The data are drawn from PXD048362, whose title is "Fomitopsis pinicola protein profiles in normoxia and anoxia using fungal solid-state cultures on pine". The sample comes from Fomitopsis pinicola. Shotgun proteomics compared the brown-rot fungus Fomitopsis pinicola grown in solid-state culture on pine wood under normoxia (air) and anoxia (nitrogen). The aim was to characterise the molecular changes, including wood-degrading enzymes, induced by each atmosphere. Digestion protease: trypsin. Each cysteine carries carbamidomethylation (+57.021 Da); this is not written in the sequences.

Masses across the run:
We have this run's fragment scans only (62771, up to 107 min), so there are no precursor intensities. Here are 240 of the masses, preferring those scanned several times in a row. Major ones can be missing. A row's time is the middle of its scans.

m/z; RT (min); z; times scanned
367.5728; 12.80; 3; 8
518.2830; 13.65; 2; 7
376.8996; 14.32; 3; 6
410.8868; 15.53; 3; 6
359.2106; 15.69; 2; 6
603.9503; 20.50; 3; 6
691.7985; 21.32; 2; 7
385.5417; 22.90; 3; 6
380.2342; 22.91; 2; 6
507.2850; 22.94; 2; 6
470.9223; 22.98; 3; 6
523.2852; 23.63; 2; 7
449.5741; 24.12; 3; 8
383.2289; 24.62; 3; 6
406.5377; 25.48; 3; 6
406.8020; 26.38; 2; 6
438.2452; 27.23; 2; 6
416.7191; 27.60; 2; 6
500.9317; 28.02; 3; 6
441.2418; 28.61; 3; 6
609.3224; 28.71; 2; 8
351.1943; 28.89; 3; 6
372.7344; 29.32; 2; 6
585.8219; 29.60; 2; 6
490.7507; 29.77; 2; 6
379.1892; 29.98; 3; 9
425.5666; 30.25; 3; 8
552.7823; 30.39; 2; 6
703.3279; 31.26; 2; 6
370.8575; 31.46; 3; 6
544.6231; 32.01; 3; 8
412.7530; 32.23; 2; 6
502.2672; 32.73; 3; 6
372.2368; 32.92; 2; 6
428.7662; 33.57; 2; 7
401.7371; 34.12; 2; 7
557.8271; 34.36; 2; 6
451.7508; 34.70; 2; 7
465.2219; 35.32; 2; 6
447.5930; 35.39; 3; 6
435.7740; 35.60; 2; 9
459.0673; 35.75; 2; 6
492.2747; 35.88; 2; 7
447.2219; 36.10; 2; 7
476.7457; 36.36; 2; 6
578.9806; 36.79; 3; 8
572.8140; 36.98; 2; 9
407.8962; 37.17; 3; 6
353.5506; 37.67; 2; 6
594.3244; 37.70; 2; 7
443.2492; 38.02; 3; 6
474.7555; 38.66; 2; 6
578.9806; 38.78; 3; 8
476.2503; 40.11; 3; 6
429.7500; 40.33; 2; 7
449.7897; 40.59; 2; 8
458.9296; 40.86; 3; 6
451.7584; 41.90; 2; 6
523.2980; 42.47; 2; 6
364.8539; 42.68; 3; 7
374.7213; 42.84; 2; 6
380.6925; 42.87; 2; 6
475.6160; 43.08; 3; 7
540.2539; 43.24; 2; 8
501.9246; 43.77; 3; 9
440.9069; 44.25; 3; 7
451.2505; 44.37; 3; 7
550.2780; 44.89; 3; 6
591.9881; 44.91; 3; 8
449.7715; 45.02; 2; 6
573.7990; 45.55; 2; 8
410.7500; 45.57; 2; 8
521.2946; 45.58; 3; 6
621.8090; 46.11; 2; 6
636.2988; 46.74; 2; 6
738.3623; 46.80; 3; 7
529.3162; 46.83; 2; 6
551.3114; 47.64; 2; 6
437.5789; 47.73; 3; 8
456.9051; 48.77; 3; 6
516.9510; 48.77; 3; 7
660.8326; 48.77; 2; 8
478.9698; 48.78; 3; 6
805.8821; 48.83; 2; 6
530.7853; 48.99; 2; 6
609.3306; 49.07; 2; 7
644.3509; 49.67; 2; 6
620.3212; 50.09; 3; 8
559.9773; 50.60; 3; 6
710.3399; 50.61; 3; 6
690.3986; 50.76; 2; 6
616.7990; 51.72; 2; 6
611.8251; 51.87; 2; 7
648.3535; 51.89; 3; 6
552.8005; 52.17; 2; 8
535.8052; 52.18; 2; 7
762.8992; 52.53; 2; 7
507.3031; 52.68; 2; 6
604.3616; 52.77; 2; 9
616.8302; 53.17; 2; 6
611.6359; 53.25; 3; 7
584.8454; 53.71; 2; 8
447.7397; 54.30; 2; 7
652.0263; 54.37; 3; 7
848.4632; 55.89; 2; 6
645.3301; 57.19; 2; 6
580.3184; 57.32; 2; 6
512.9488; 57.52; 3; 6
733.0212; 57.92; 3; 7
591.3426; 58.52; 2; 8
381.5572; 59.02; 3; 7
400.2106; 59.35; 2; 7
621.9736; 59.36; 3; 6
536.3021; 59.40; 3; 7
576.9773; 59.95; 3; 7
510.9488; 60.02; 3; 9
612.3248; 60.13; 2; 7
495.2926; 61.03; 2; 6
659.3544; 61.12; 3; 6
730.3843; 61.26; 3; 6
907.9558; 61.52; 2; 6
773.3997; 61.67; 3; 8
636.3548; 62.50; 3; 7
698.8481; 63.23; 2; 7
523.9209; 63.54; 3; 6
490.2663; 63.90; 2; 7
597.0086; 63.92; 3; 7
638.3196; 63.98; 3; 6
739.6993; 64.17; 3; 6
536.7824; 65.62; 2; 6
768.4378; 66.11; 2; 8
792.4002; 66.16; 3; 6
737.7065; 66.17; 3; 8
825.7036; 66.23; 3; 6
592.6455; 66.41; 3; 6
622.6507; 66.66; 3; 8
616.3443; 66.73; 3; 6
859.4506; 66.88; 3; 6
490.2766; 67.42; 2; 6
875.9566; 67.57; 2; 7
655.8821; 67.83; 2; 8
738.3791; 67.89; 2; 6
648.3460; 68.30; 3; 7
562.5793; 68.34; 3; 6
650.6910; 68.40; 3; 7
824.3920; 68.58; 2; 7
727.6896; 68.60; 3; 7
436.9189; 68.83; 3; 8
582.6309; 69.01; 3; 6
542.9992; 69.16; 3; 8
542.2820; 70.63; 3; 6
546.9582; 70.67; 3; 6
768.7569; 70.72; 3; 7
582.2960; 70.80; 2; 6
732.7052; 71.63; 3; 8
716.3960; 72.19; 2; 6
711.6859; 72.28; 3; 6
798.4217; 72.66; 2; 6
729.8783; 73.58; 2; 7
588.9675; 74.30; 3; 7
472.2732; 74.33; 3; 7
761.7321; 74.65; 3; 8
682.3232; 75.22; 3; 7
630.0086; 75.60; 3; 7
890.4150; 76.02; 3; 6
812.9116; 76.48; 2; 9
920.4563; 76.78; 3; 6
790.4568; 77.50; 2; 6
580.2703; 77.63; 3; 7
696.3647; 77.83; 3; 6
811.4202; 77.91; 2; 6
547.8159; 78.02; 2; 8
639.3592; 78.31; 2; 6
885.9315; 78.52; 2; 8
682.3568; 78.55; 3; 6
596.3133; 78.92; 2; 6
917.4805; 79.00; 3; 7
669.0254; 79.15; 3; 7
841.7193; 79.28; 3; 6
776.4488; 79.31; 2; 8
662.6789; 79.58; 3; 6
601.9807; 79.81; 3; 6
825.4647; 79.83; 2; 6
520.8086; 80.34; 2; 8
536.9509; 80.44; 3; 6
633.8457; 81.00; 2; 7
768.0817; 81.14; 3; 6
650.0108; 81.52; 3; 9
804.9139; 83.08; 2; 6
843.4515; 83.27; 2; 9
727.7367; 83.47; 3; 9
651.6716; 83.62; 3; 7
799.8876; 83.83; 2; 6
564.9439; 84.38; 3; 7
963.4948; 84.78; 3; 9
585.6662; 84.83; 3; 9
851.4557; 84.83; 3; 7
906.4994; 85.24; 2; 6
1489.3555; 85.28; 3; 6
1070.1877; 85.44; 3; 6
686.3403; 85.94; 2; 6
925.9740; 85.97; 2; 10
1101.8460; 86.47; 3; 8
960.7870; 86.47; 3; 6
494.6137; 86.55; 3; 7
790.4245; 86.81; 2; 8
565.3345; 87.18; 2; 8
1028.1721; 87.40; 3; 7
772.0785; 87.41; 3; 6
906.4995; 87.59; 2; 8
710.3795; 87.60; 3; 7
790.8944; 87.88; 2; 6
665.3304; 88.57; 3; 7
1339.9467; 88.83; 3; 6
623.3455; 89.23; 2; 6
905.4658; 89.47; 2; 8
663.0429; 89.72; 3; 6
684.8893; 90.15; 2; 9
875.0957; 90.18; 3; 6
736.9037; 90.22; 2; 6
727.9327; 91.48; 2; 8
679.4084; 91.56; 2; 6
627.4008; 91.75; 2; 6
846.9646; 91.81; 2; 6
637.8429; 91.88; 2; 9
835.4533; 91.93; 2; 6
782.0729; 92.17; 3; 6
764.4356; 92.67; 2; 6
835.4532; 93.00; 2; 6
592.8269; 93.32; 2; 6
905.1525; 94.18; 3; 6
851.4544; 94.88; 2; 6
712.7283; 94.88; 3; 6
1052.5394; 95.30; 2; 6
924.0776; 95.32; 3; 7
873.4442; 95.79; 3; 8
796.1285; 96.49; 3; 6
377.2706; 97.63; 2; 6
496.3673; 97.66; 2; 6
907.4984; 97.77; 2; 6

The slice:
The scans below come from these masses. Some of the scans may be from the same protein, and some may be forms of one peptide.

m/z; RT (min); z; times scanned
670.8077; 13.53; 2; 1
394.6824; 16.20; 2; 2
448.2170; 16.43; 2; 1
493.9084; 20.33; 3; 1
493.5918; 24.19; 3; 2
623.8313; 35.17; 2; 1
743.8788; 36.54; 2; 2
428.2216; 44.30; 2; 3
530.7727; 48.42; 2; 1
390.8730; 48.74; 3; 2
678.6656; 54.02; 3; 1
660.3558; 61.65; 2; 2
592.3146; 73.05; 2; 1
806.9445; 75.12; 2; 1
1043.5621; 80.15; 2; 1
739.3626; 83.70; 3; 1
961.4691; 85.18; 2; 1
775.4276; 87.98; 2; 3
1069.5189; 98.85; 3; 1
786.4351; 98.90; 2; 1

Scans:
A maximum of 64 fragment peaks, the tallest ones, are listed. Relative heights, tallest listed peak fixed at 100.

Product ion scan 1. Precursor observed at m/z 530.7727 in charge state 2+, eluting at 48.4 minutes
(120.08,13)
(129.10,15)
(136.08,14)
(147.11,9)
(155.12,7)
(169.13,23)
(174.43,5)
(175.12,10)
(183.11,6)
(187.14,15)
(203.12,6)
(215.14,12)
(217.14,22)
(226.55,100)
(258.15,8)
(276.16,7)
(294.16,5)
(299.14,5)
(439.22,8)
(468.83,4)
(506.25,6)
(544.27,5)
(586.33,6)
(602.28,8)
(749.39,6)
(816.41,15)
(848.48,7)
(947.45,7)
Putative peptide: IMTLYYEK
Match confidence: 0.99
Protein: Importin-95 (FOMPIDRAFT_1025098, S8F6Q1, Fomitopsis schrenkii)
Assigned peaks:
* 129.10 = y1-H2O
* 136.08 = Y immonium
* 147.11 = y1
* 217.14 = a2
* 258.15 = y2-H2O
* 276.16 = y2
* 439.22 = y3
* 602.28 = y4
* 816.41 = y6
* 947.45 = y7

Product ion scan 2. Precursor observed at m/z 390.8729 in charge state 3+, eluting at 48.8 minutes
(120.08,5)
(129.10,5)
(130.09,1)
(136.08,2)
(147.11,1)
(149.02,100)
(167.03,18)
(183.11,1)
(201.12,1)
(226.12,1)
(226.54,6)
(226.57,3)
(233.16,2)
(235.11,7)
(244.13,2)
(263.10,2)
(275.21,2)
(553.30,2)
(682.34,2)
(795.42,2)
Putative peptide: LDFLEYDKK
Match confidence: 0.90
Protein: Phosphomannomutase (FOMPIDRAFT_1060049, S8E8F7, Fomitopsis schrenkii)
Assigned peaks:
* 120.08 = F immonium
* 129.10 = y1-H2O
* 130.09 = y1-NH3
* 136.08 = Y immonium
* 147.11 = y1
* 201.12 = a2
* 275.21 = y2
* 553.30 = y4
* 682.34 = y5
* 795.42 = y6

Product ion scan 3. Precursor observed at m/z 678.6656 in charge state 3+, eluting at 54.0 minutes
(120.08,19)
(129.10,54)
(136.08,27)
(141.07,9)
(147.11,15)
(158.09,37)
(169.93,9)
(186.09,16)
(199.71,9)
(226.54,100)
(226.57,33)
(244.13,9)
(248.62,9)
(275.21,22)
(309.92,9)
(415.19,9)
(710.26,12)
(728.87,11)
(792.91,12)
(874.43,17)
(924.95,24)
Putative peptide: NATYEERLDFLEYDKK
Match confidence: 0.90
Protein: Phosphomannomutase (FOMPIDRAFT_1060049, S8E8F7, Fomitopsis schrenkii)
Assigned peaks:
* 120.08 = F immonium
* 129.10 = y1-H2O
* 136.08 = Y immonium
* 147.11 = y1
* 158.09 = a2
* 186.09 = b2
* 244.13 = int(DK)
* 275.21 = y2
* 792.91 = y12 2+
* 874.43 = y13 2+
* 924.95 = y14 2+

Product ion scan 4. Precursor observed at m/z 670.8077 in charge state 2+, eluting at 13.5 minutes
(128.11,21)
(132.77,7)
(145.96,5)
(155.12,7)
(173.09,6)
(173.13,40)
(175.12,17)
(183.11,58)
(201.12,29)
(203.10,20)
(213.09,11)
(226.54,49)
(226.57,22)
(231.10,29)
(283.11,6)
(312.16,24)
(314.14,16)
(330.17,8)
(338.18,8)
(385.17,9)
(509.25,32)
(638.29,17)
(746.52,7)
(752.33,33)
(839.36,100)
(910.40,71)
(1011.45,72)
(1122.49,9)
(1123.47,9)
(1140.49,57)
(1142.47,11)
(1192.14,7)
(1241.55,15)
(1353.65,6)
Putative peptide: VTETASNEGNYR
Match confidence: 0.99
Protein: Importin-95 (FOMPIDRAFT_1025098, S8F6Q1, Fomitopsis schrenkii)
Assigned peaks:
* 173.13 = a2
* 175.12 = y1
* 183.11 = b2-H2O
* 201.12 = b2
* 203.10 = int(TE-CO)
* 213.09 = int(TE-H2O)
* 231.10 = int(TE)
* 312.16 = b3-H2O
* 330.17 = b3
* 338.18 = y2
* 509.25 = y4
* 638.29 = y5
* 752.33 = y6
* 839.36 = y7
* 910.40 = y8
* 1011.45 = y9
* 1122.49 = y10-H2O
* 1123.47 = y10-NH3
* 1140.49 = y10
* 1241.55 = y11

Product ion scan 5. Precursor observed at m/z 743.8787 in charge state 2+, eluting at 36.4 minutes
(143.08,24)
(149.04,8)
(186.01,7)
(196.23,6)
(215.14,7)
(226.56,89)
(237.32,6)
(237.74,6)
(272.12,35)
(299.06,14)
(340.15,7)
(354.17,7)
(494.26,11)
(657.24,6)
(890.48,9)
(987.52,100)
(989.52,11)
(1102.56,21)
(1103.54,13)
Putative peptide: AAELDPSNTAITQR
Match confidence: 0.90
Protein: Cytochrome c-type biogenesis protein H TPR domain-containing protein (FOMPIDRAFT_79914, S8F8U0, Fomitopsis schrenkii)
Assigned peaks:
* 143.08 = b2
* 272.12 = b3
* 494.26 = y9 2+
* 890.48 = y8
* 987.52 = y9
* 1102.56 = y10

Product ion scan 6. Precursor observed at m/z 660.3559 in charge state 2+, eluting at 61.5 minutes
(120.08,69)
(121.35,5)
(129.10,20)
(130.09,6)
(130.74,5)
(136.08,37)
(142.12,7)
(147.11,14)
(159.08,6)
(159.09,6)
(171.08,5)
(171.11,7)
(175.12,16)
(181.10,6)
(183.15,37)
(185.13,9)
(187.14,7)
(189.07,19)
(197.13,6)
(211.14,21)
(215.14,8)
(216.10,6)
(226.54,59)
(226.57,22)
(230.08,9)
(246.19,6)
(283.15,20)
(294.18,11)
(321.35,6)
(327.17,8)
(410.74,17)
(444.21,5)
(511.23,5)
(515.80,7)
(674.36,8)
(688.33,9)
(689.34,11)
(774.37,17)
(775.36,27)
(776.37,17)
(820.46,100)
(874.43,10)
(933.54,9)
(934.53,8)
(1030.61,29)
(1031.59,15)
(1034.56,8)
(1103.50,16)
Putative peptide: MGTPLPTQSFIK
Match confidence: 0.90
Protein: Phosphomannomutase (FOMPIDRAFT_1060049, S8E8F7, Fomitopsis schrenkii)
Assigned peaks:
* 120.08 = F immonium
* 129.10 = y1-H2O
* 130.09 = y1-NH3
* 147.11 = y1
* 189.07 = b2
* 410.74 = y7 2+
* 515.80 = y9 2+
* 820.46 = y7
* 933.54 = y8
* 1030.61 = y9

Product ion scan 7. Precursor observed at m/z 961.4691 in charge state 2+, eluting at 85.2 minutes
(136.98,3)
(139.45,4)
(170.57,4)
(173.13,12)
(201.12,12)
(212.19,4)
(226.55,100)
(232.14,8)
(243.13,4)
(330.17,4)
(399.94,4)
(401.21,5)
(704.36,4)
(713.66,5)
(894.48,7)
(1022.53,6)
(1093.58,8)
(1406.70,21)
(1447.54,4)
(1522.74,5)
Putative peptide: SLEADPTDAQSWYLLGR
Match confidence: 0.99
Protein: Cytochrome c-type biogenesis protein H TPR domain-containing protein (FOMPIDRAFT_79914, S8F8U0, Fomitopsis schrenkii)
Assigned peaks:
* 173.13 = a2
* 201.12 = b2
* 232.14 = y2
* 330.17 = b3
* 401.21 = b4
* 894.48 = y7
* 1022.53 = y8
* 1093.58 = y9
* 1406.70 = y12

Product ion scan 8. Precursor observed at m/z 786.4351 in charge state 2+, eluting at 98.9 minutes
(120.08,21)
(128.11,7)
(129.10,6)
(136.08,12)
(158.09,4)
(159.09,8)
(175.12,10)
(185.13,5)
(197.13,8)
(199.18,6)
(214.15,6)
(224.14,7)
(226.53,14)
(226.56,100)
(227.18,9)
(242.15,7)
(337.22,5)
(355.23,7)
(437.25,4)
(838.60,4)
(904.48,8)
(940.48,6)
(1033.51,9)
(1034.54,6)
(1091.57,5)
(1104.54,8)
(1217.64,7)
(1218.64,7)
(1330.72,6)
Putative peptide: QLLLAEWIMGELR
Match confidence: 0.99
Protein: Importin-95 (FOMPIDRAFT_1025098, S8F6Q1, Fomitopsis schrenkii)
Assigned peaks:
* 158.09 = y1-NH3
* 159.09 = W immonium
* 175.12 = y1
* 214.15 = a2
* 224.14 = b2-H2O
* 242.15 = b2
* 337.22 = b3-H2O
* 355.23 = b3
* 904.48 = y7
* 1033.51 = y8
* 1104.54 = y9
* 1217.64 = y10
* 1218.64 = y10 iso1
* 1330.72 = y11

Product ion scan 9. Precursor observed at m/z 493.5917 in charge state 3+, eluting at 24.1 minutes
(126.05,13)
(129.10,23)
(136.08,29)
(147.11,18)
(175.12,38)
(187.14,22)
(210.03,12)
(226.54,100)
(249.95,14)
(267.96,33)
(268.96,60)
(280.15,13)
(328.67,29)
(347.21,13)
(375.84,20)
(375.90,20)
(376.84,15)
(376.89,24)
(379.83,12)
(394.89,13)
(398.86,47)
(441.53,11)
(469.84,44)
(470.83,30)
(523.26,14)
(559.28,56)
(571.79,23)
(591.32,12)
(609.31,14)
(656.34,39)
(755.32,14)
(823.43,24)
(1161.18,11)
Putative peptide: TIGHTVVDPPDTAR
Match confidence: 0.90
Protein: Phosphomannomutase (FOMPIDRAFT_1060049, S8E8F7, Fomitopsis schrenkii)
Assigned peaks:
* 175.12 = y1
* 187.14 = a2
* 280.15 = y5 2+
* 328.67 = y6 2+
* 347.21 = y3
* 559.28 = y5
* 591.32 = b6-H2O
* 656.34 = y6
* 823.43 = b8

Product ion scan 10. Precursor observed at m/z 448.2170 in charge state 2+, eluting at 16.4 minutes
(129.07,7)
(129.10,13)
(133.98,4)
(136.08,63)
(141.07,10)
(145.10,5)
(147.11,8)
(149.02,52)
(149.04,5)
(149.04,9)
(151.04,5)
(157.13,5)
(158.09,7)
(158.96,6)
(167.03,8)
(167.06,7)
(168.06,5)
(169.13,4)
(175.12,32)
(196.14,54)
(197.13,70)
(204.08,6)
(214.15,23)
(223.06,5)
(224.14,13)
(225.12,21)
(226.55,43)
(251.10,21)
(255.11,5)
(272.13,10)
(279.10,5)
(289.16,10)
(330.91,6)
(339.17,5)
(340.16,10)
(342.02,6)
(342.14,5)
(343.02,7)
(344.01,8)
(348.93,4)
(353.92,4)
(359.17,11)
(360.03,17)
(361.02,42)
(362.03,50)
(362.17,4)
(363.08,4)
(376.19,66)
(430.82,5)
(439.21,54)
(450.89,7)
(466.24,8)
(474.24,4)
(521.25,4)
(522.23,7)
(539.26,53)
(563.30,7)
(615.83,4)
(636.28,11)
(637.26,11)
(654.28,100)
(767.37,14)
Putative peptide: QLDYSNR
Match confidence: 0.99
Protein: Importin-95 (FOMPIDRAFT_1025098, S8F6Q1, Fomitopsis schrenkii)
Assigned peaks:
* 136.08 = Y immonium
* 158.09 = y1-NH3
* 175.12 = y1
* 214.15 = a2
* 224.14 = b2-H2O
* 225.12 = b2-NH3
* 251.10 = int(YS)
* 272.13 = y2-NH3
* 279.10 = int(DY)
* 289.16 = y2
* 339.17 = b3-H2O
* 359.17 = y3-NH3
* 376.19 = y3
* 439.21 = p-H2O 2+
* 522.23 = y4-NH3
* 539.26 = y4
* 636.28 = y5-H2O
* 637.26 = y5-NH3
* 654.28 = y5
* 767.37 = y6

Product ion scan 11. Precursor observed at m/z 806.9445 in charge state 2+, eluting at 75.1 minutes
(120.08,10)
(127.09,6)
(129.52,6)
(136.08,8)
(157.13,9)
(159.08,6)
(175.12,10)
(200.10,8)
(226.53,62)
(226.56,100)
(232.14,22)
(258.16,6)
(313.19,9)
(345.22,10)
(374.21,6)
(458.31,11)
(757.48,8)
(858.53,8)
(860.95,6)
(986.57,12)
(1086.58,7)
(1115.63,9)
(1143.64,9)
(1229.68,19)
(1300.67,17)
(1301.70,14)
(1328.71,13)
Putative peptide: LAQANEQTWLLIGR
Match confidence: 0.99
Protein: Cytochrome c-type biogenesis protein H TPR domain-containing protein (FOMPIDRAFT_79914, S8F8U0, Fomitopsis schrenkii)
Assigned peaks:
* 157.13 = a2
* 175.12 = y1
* 232.14 = y2
* 313.19 = b3
* 345.22 = y3
* 458.31 = y4
* 757.48 = y6
* 858.53 = y7
* 986.57 = y8
* 1115.63 = y9
* 1229.68 = y10

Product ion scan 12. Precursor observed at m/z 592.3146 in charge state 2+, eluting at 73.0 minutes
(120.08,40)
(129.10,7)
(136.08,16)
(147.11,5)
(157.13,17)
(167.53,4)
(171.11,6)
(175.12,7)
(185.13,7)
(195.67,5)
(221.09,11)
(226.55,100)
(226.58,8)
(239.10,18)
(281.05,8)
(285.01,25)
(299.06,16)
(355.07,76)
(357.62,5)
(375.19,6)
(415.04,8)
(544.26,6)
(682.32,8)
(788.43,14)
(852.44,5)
Putative peptide: ALFGLTVM(ox)GMK
Match confidence: 0.50
Also possible: ALFGLTVMGM(ox)K (prob. 0.35)
Protein: Importin-95 (FOMPIDRAFT_1025098, S8F6Q1, Fomitopsis schrenkii)
Assigned peaks (first sequence):
* 120.08 = F immonium
* 129.10 = y1-H2O
* 147.11 = y1
* 157.13 = a2
* 185.13 = b2
* 682.32 = y6
* 788.43 = y8-CH4SO
* 852.44 = y8

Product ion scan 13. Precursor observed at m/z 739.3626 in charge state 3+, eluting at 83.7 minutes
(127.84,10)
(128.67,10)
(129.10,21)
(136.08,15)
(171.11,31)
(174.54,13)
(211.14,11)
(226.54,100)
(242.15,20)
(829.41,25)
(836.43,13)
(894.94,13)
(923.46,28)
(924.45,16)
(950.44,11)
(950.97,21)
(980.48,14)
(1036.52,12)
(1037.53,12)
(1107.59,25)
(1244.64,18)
Putative peptide: VAEQMGNLEHALSAYENALR
Match confidence: 0.90
Protein: Cytochrome c-type biogenesis protein H TPR domain-containing protein (FOMPIDRAFT_79914, S8F8U0, Fomitopsis schrenkii)
Assigned peaks:
* 136.08 = Y immonium
* 171.11 = b2
* 829.41 = y15 2+
* 836.43 = y7
* 894.94 = y16 2+
* 923.46 = y8
* 950.44 = y17-NH3 2+
* 1107.59 = y10
* 1244.64 = y11

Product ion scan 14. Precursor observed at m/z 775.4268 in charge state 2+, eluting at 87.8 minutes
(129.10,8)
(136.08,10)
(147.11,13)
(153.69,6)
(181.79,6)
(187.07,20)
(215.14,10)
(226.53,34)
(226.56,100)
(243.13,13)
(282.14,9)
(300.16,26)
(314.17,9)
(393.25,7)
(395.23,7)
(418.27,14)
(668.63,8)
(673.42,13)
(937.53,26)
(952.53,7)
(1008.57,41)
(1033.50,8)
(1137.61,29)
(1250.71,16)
Putative peptide: EGILEAYTGVVTGLK
Match confidence: 0.99
Protein: Importin-95 (FOMPIDRAFT_1025098, S8F6Q1, Fomitopsis schrenkii)
Assigned peaks:
* 129.10 = y1-H2O
* 136.08 = Y immonium
* 147.11 = y1
* 187.07 = b2
* 215.14 = int(LE-CO)
* 243.13 = int(LE)
* 282.14 = b3-H2O
* 300.16 = b3
* 314.17 = int(LEA)
* 395.23 = b4-H2O
* 418.27 = y4
* 673.42 = y7
* 937.53 = y9
* 1008.57 = y10
* 1137.61 = y11
* 1250.71 = y12

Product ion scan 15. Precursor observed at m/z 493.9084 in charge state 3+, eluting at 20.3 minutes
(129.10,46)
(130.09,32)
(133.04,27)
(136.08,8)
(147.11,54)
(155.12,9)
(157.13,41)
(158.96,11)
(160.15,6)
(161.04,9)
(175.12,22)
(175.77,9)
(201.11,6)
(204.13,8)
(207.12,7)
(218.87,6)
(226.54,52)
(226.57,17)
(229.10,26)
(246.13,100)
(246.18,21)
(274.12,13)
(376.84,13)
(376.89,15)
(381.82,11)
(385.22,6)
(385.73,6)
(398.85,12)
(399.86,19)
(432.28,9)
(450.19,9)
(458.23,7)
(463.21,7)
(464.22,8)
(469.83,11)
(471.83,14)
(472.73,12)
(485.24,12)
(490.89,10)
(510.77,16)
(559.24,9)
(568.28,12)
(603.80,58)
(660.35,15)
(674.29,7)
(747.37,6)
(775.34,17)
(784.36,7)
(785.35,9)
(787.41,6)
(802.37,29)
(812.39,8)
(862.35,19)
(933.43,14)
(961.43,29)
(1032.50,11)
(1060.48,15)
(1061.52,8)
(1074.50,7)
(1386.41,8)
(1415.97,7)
Putative peptide: CLADSERTDSVVK
Match confidence: 0.99
Protein: Importin-95 (FOMPIDRAFT_1025098, S8F6Q1, Fomitopsis schrenkii)
Assigned peaks:
* 129.10 = y1-H2O
* 130.09 = y1-NH3
* 133.04 = a1
* 147.11 = y1
* 246.13 = a2
* 246.18 = y2
* 274.12 = b2
* 432.28 = y4
* 510.77 = y9 2+
* 559.24 = b10-H2O 2+
* 568.28 = y10 2+
* 603.80 = y11 2+
* 660.35 = y12 2+

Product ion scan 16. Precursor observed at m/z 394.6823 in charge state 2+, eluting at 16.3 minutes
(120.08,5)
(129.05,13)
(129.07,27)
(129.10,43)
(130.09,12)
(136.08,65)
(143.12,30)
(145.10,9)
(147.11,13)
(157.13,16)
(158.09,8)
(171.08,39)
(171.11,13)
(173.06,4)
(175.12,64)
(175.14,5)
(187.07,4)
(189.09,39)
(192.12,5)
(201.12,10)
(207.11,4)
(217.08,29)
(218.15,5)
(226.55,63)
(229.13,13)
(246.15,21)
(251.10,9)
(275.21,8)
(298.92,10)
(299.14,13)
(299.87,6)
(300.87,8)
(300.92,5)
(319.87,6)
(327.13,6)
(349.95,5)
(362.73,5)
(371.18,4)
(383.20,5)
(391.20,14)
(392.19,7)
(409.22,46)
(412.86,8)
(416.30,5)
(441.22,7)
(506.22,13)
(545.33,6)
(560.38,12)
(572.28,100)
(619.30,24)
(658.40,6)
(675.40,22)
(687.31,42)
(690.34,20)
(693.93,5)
Putative peptide: unknown

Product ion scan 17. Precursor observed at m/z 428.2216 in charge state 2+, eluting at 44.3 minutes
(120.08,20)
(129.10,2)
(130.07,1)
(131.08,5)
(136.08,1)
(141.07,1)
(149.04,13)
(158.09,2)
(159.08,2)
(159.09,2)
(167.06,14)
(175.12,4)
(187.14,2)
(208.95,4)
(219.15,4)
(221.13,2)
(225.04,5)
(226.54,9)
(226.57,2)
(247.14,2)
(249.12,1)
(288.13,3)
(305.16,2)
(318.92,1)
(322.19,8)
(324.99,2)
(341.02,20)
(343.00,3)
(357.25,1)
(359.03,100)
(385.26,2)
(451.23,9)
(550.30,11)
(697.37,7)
Putative peptide: GTFVEFR
Match confidence: 0.99
Protein: Phosphomannomutase (FOMPIDRAFT_1060049, S8E8F7, Fomitopsis schrenkii)
Assigned peaks:
* 120.08 = F immonium
* 131.08 = a2
* 141.07 = b2-H2O
* 158.09 = y1-NH3
* 159.08 = b2
* 175.12 = y1
* 288.13 = b3-H2O
* 305.16 = y2-NH3
* 322.19 = y2
* 451.23 = y3
* 550.30 = y4
* 697.37 = y5

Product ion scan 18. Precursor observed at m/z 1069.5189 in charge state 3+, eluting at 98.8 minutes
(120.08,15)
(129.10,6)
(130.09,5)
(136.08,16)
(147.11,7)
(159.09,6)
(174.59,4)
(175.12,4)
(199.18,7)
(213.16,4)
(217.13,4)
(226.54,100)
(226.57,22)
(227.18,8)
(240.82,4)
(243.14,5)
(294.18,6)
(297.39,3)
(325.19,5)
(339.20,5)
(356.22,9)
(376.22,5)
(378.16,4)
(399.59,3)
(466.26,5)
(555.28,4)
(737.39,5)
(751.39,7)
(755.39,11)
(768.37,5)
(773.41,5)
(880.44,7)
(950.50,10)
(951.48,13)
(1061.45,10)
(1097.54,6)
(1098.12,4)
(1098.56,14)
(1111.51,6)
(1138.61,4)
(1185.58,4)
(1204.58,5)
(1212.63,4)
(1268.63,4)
Putative peptide: VTEQLTTPESVAADEFDYLFAENGLTAFK
Match confidence: 0.90
Protein: Phosphomannomutase (FOMPIDRAFT_1060049, S8E8F7, Fomitopsis schrenkii)
Assigned peaks:
* 120.08 = F immonium
* 129.10 = y1-H2O
* 130.09 = y1-NH3
* 136.08 = Y immonium
* 147.11 = y1
* 294.18 = y2
* 466.26 = y4
* 555.28 = int(PESVAA)
* 755.39 = b7-H2O
* 773.41 = b7
* 950.50 = y9
* 1097.54 = y10
* 1185.58 = b11

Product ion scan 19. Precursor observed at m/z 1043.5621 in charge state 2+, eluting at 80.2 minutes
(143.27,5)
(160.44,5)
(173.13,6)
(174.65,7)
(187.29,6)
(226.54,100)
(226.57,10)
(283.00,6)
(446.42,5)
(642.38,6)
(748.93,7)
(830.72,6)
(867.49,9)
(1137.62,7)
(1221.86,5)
Putative peptide: SILSSYNALGVNPQPVDLAK
Match confidence: 0.60
Also possible: anything else (prob. 0.40)
Protein: GED domain-containing protein (FOMPIDRAFT_52737, S8DZV4, Fomitopsis schrenkii), if the peptide is right
Assigned peaks:
* 173.13 = a2
* 642.38 = y6
* 867.49 = y8
* 1137.62 = y11

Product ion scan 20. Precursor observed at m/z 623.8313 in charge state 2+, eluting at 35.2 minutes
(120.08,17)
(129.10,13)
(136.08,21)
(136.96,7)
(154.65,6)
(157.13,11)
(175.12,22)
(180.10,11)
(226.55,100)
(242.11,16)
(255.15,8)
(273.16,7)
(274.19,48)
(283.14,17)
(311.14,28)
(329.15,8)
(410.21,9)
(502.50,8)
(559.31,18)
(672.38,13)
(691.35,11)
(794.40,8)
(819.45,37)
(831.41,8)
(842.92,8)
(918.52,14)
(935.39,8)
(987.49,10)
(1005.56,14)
Putative peptide: (ac)-AQSVFASRPNK
Match confidence: 0.90
Protein: Phosphomannomutase (FOMPIDRAFT_1060049, S8E8F7, Fomitopsis schrenkii)
Assigned peaks:
* 120.08 = F immonium
* 129.10 = y1-H2O
* 242.11 = b2
* 311.14 = b3-H2O
* 329.15 = b3
* 410.21 = b4-H2O
* 672.38 = y6
* 819.45 = y7
* 918.52 = y8
* 1005.56 = y9

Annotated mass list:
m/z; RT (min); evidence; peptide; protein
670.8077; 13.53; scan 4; VTETASNEGNYR; Importin-95 (S8F6Q1)
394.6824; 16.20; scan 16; unlabelled; -
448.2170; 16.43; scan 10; QLDYSNR; Importin-95 (S8F6Q1)
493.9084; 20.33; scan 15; CLADSERTDSVVK; Importin-95 (S8F6Q1)
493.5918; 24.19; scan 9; TIGHTVVDPPDTAR; Phosphomannomutase (S8E8F7)
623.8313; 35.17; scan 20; (ac)-AQSVFASRPNK; Phosphomannomutase (S8E8F7)
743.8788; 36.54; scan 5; AAELDPSNTAITQR; Cytochrome c-type biogenesis protein H TPR domain-containing protein (S8F8U0)
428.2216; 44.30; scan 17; GTFVEFR; Phosphomannomutase (S8E8F7)
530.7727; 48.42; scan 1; IMTLYYEK; Importin-95 (S8F6Q1)
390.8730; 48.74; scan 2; LDFLEYDKK; Phosphomannomutase (S8E8F7)
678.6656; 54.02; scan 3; NATYEERLDFLEYDKK; Phosphomannomutase (S8E8F7)
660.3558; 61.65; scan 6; MGTPLPTQSFIK; Phosphomannomutase (S8E8F7)
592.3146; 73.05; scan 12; ALFGLTVM(ox)GMK (site uncertain); Importin-95 (S8F6Q1)
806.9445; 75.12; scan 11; LAQANEQTWLLIGR; Cytochrome c-type biogenesis protein H TPR domain-containing protein (S8F8U0)
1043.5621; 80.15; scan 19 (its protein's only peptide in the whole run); SILSSYNALGVNPQPVDLAK (uncertain); GED domain-containing protein (S8DZV4), if the peptide is right (rests on one peptide)
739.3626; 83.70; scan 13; VAEQMGNLEHALSAYENALR; Cytochrome c-type biogenesis protein H TPR domain-containing protein (S8F8U0)
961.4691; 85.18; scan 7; SLEADPTDAQSWYLLGR; Cytochrome c-type biogenesis protein H TPR domain-containing protein (S8F8U0)
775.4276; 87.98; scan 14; EGILEAYTGVVTGLK; Importin-95 (S8F6Q1)
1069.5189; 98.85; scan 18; VTEQLTTPESVAADEFDYLFAENGLTAFK; Phosphomannomutase (S8E8F7)
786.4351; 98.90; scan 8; QLLLAEWIMGELR; Importin-95 (S8F6Q1)

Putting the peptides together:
- Scans 1, 4, 8, 10, 12, 14 and 15: 7 peptides of Importin-95 (FOMPIDRAFT_1025098, S8F6Q1, Fomitopsis schrenkii). These scans cover residues 73-79, 244-251, 259-269, 509-520, 757-771, 793-805 and 825-837 of its 862 residues.
- Scans 2, 3, 6, 9, 17, 18 and 20: 7 peptides of Phosphomannomutase (FOMPIDRAFT_1060049, S8E8F7, Fomitopsis schrenkii). These scans cover residues 2-12, 58-98, 126-132, 144-159 and 235-248 of its 259 residues.
- Scans 5, 7, 11 and 13: 4 peptides of Cytochrome c-type biogenesis protein H TPR domain-containing protein (FOMPIDRAFT_79914, S8F8U0, Fomitopsis schrenkii). These scans cover residues 47-80, 295-311 and 398-411 of its 1145 residues.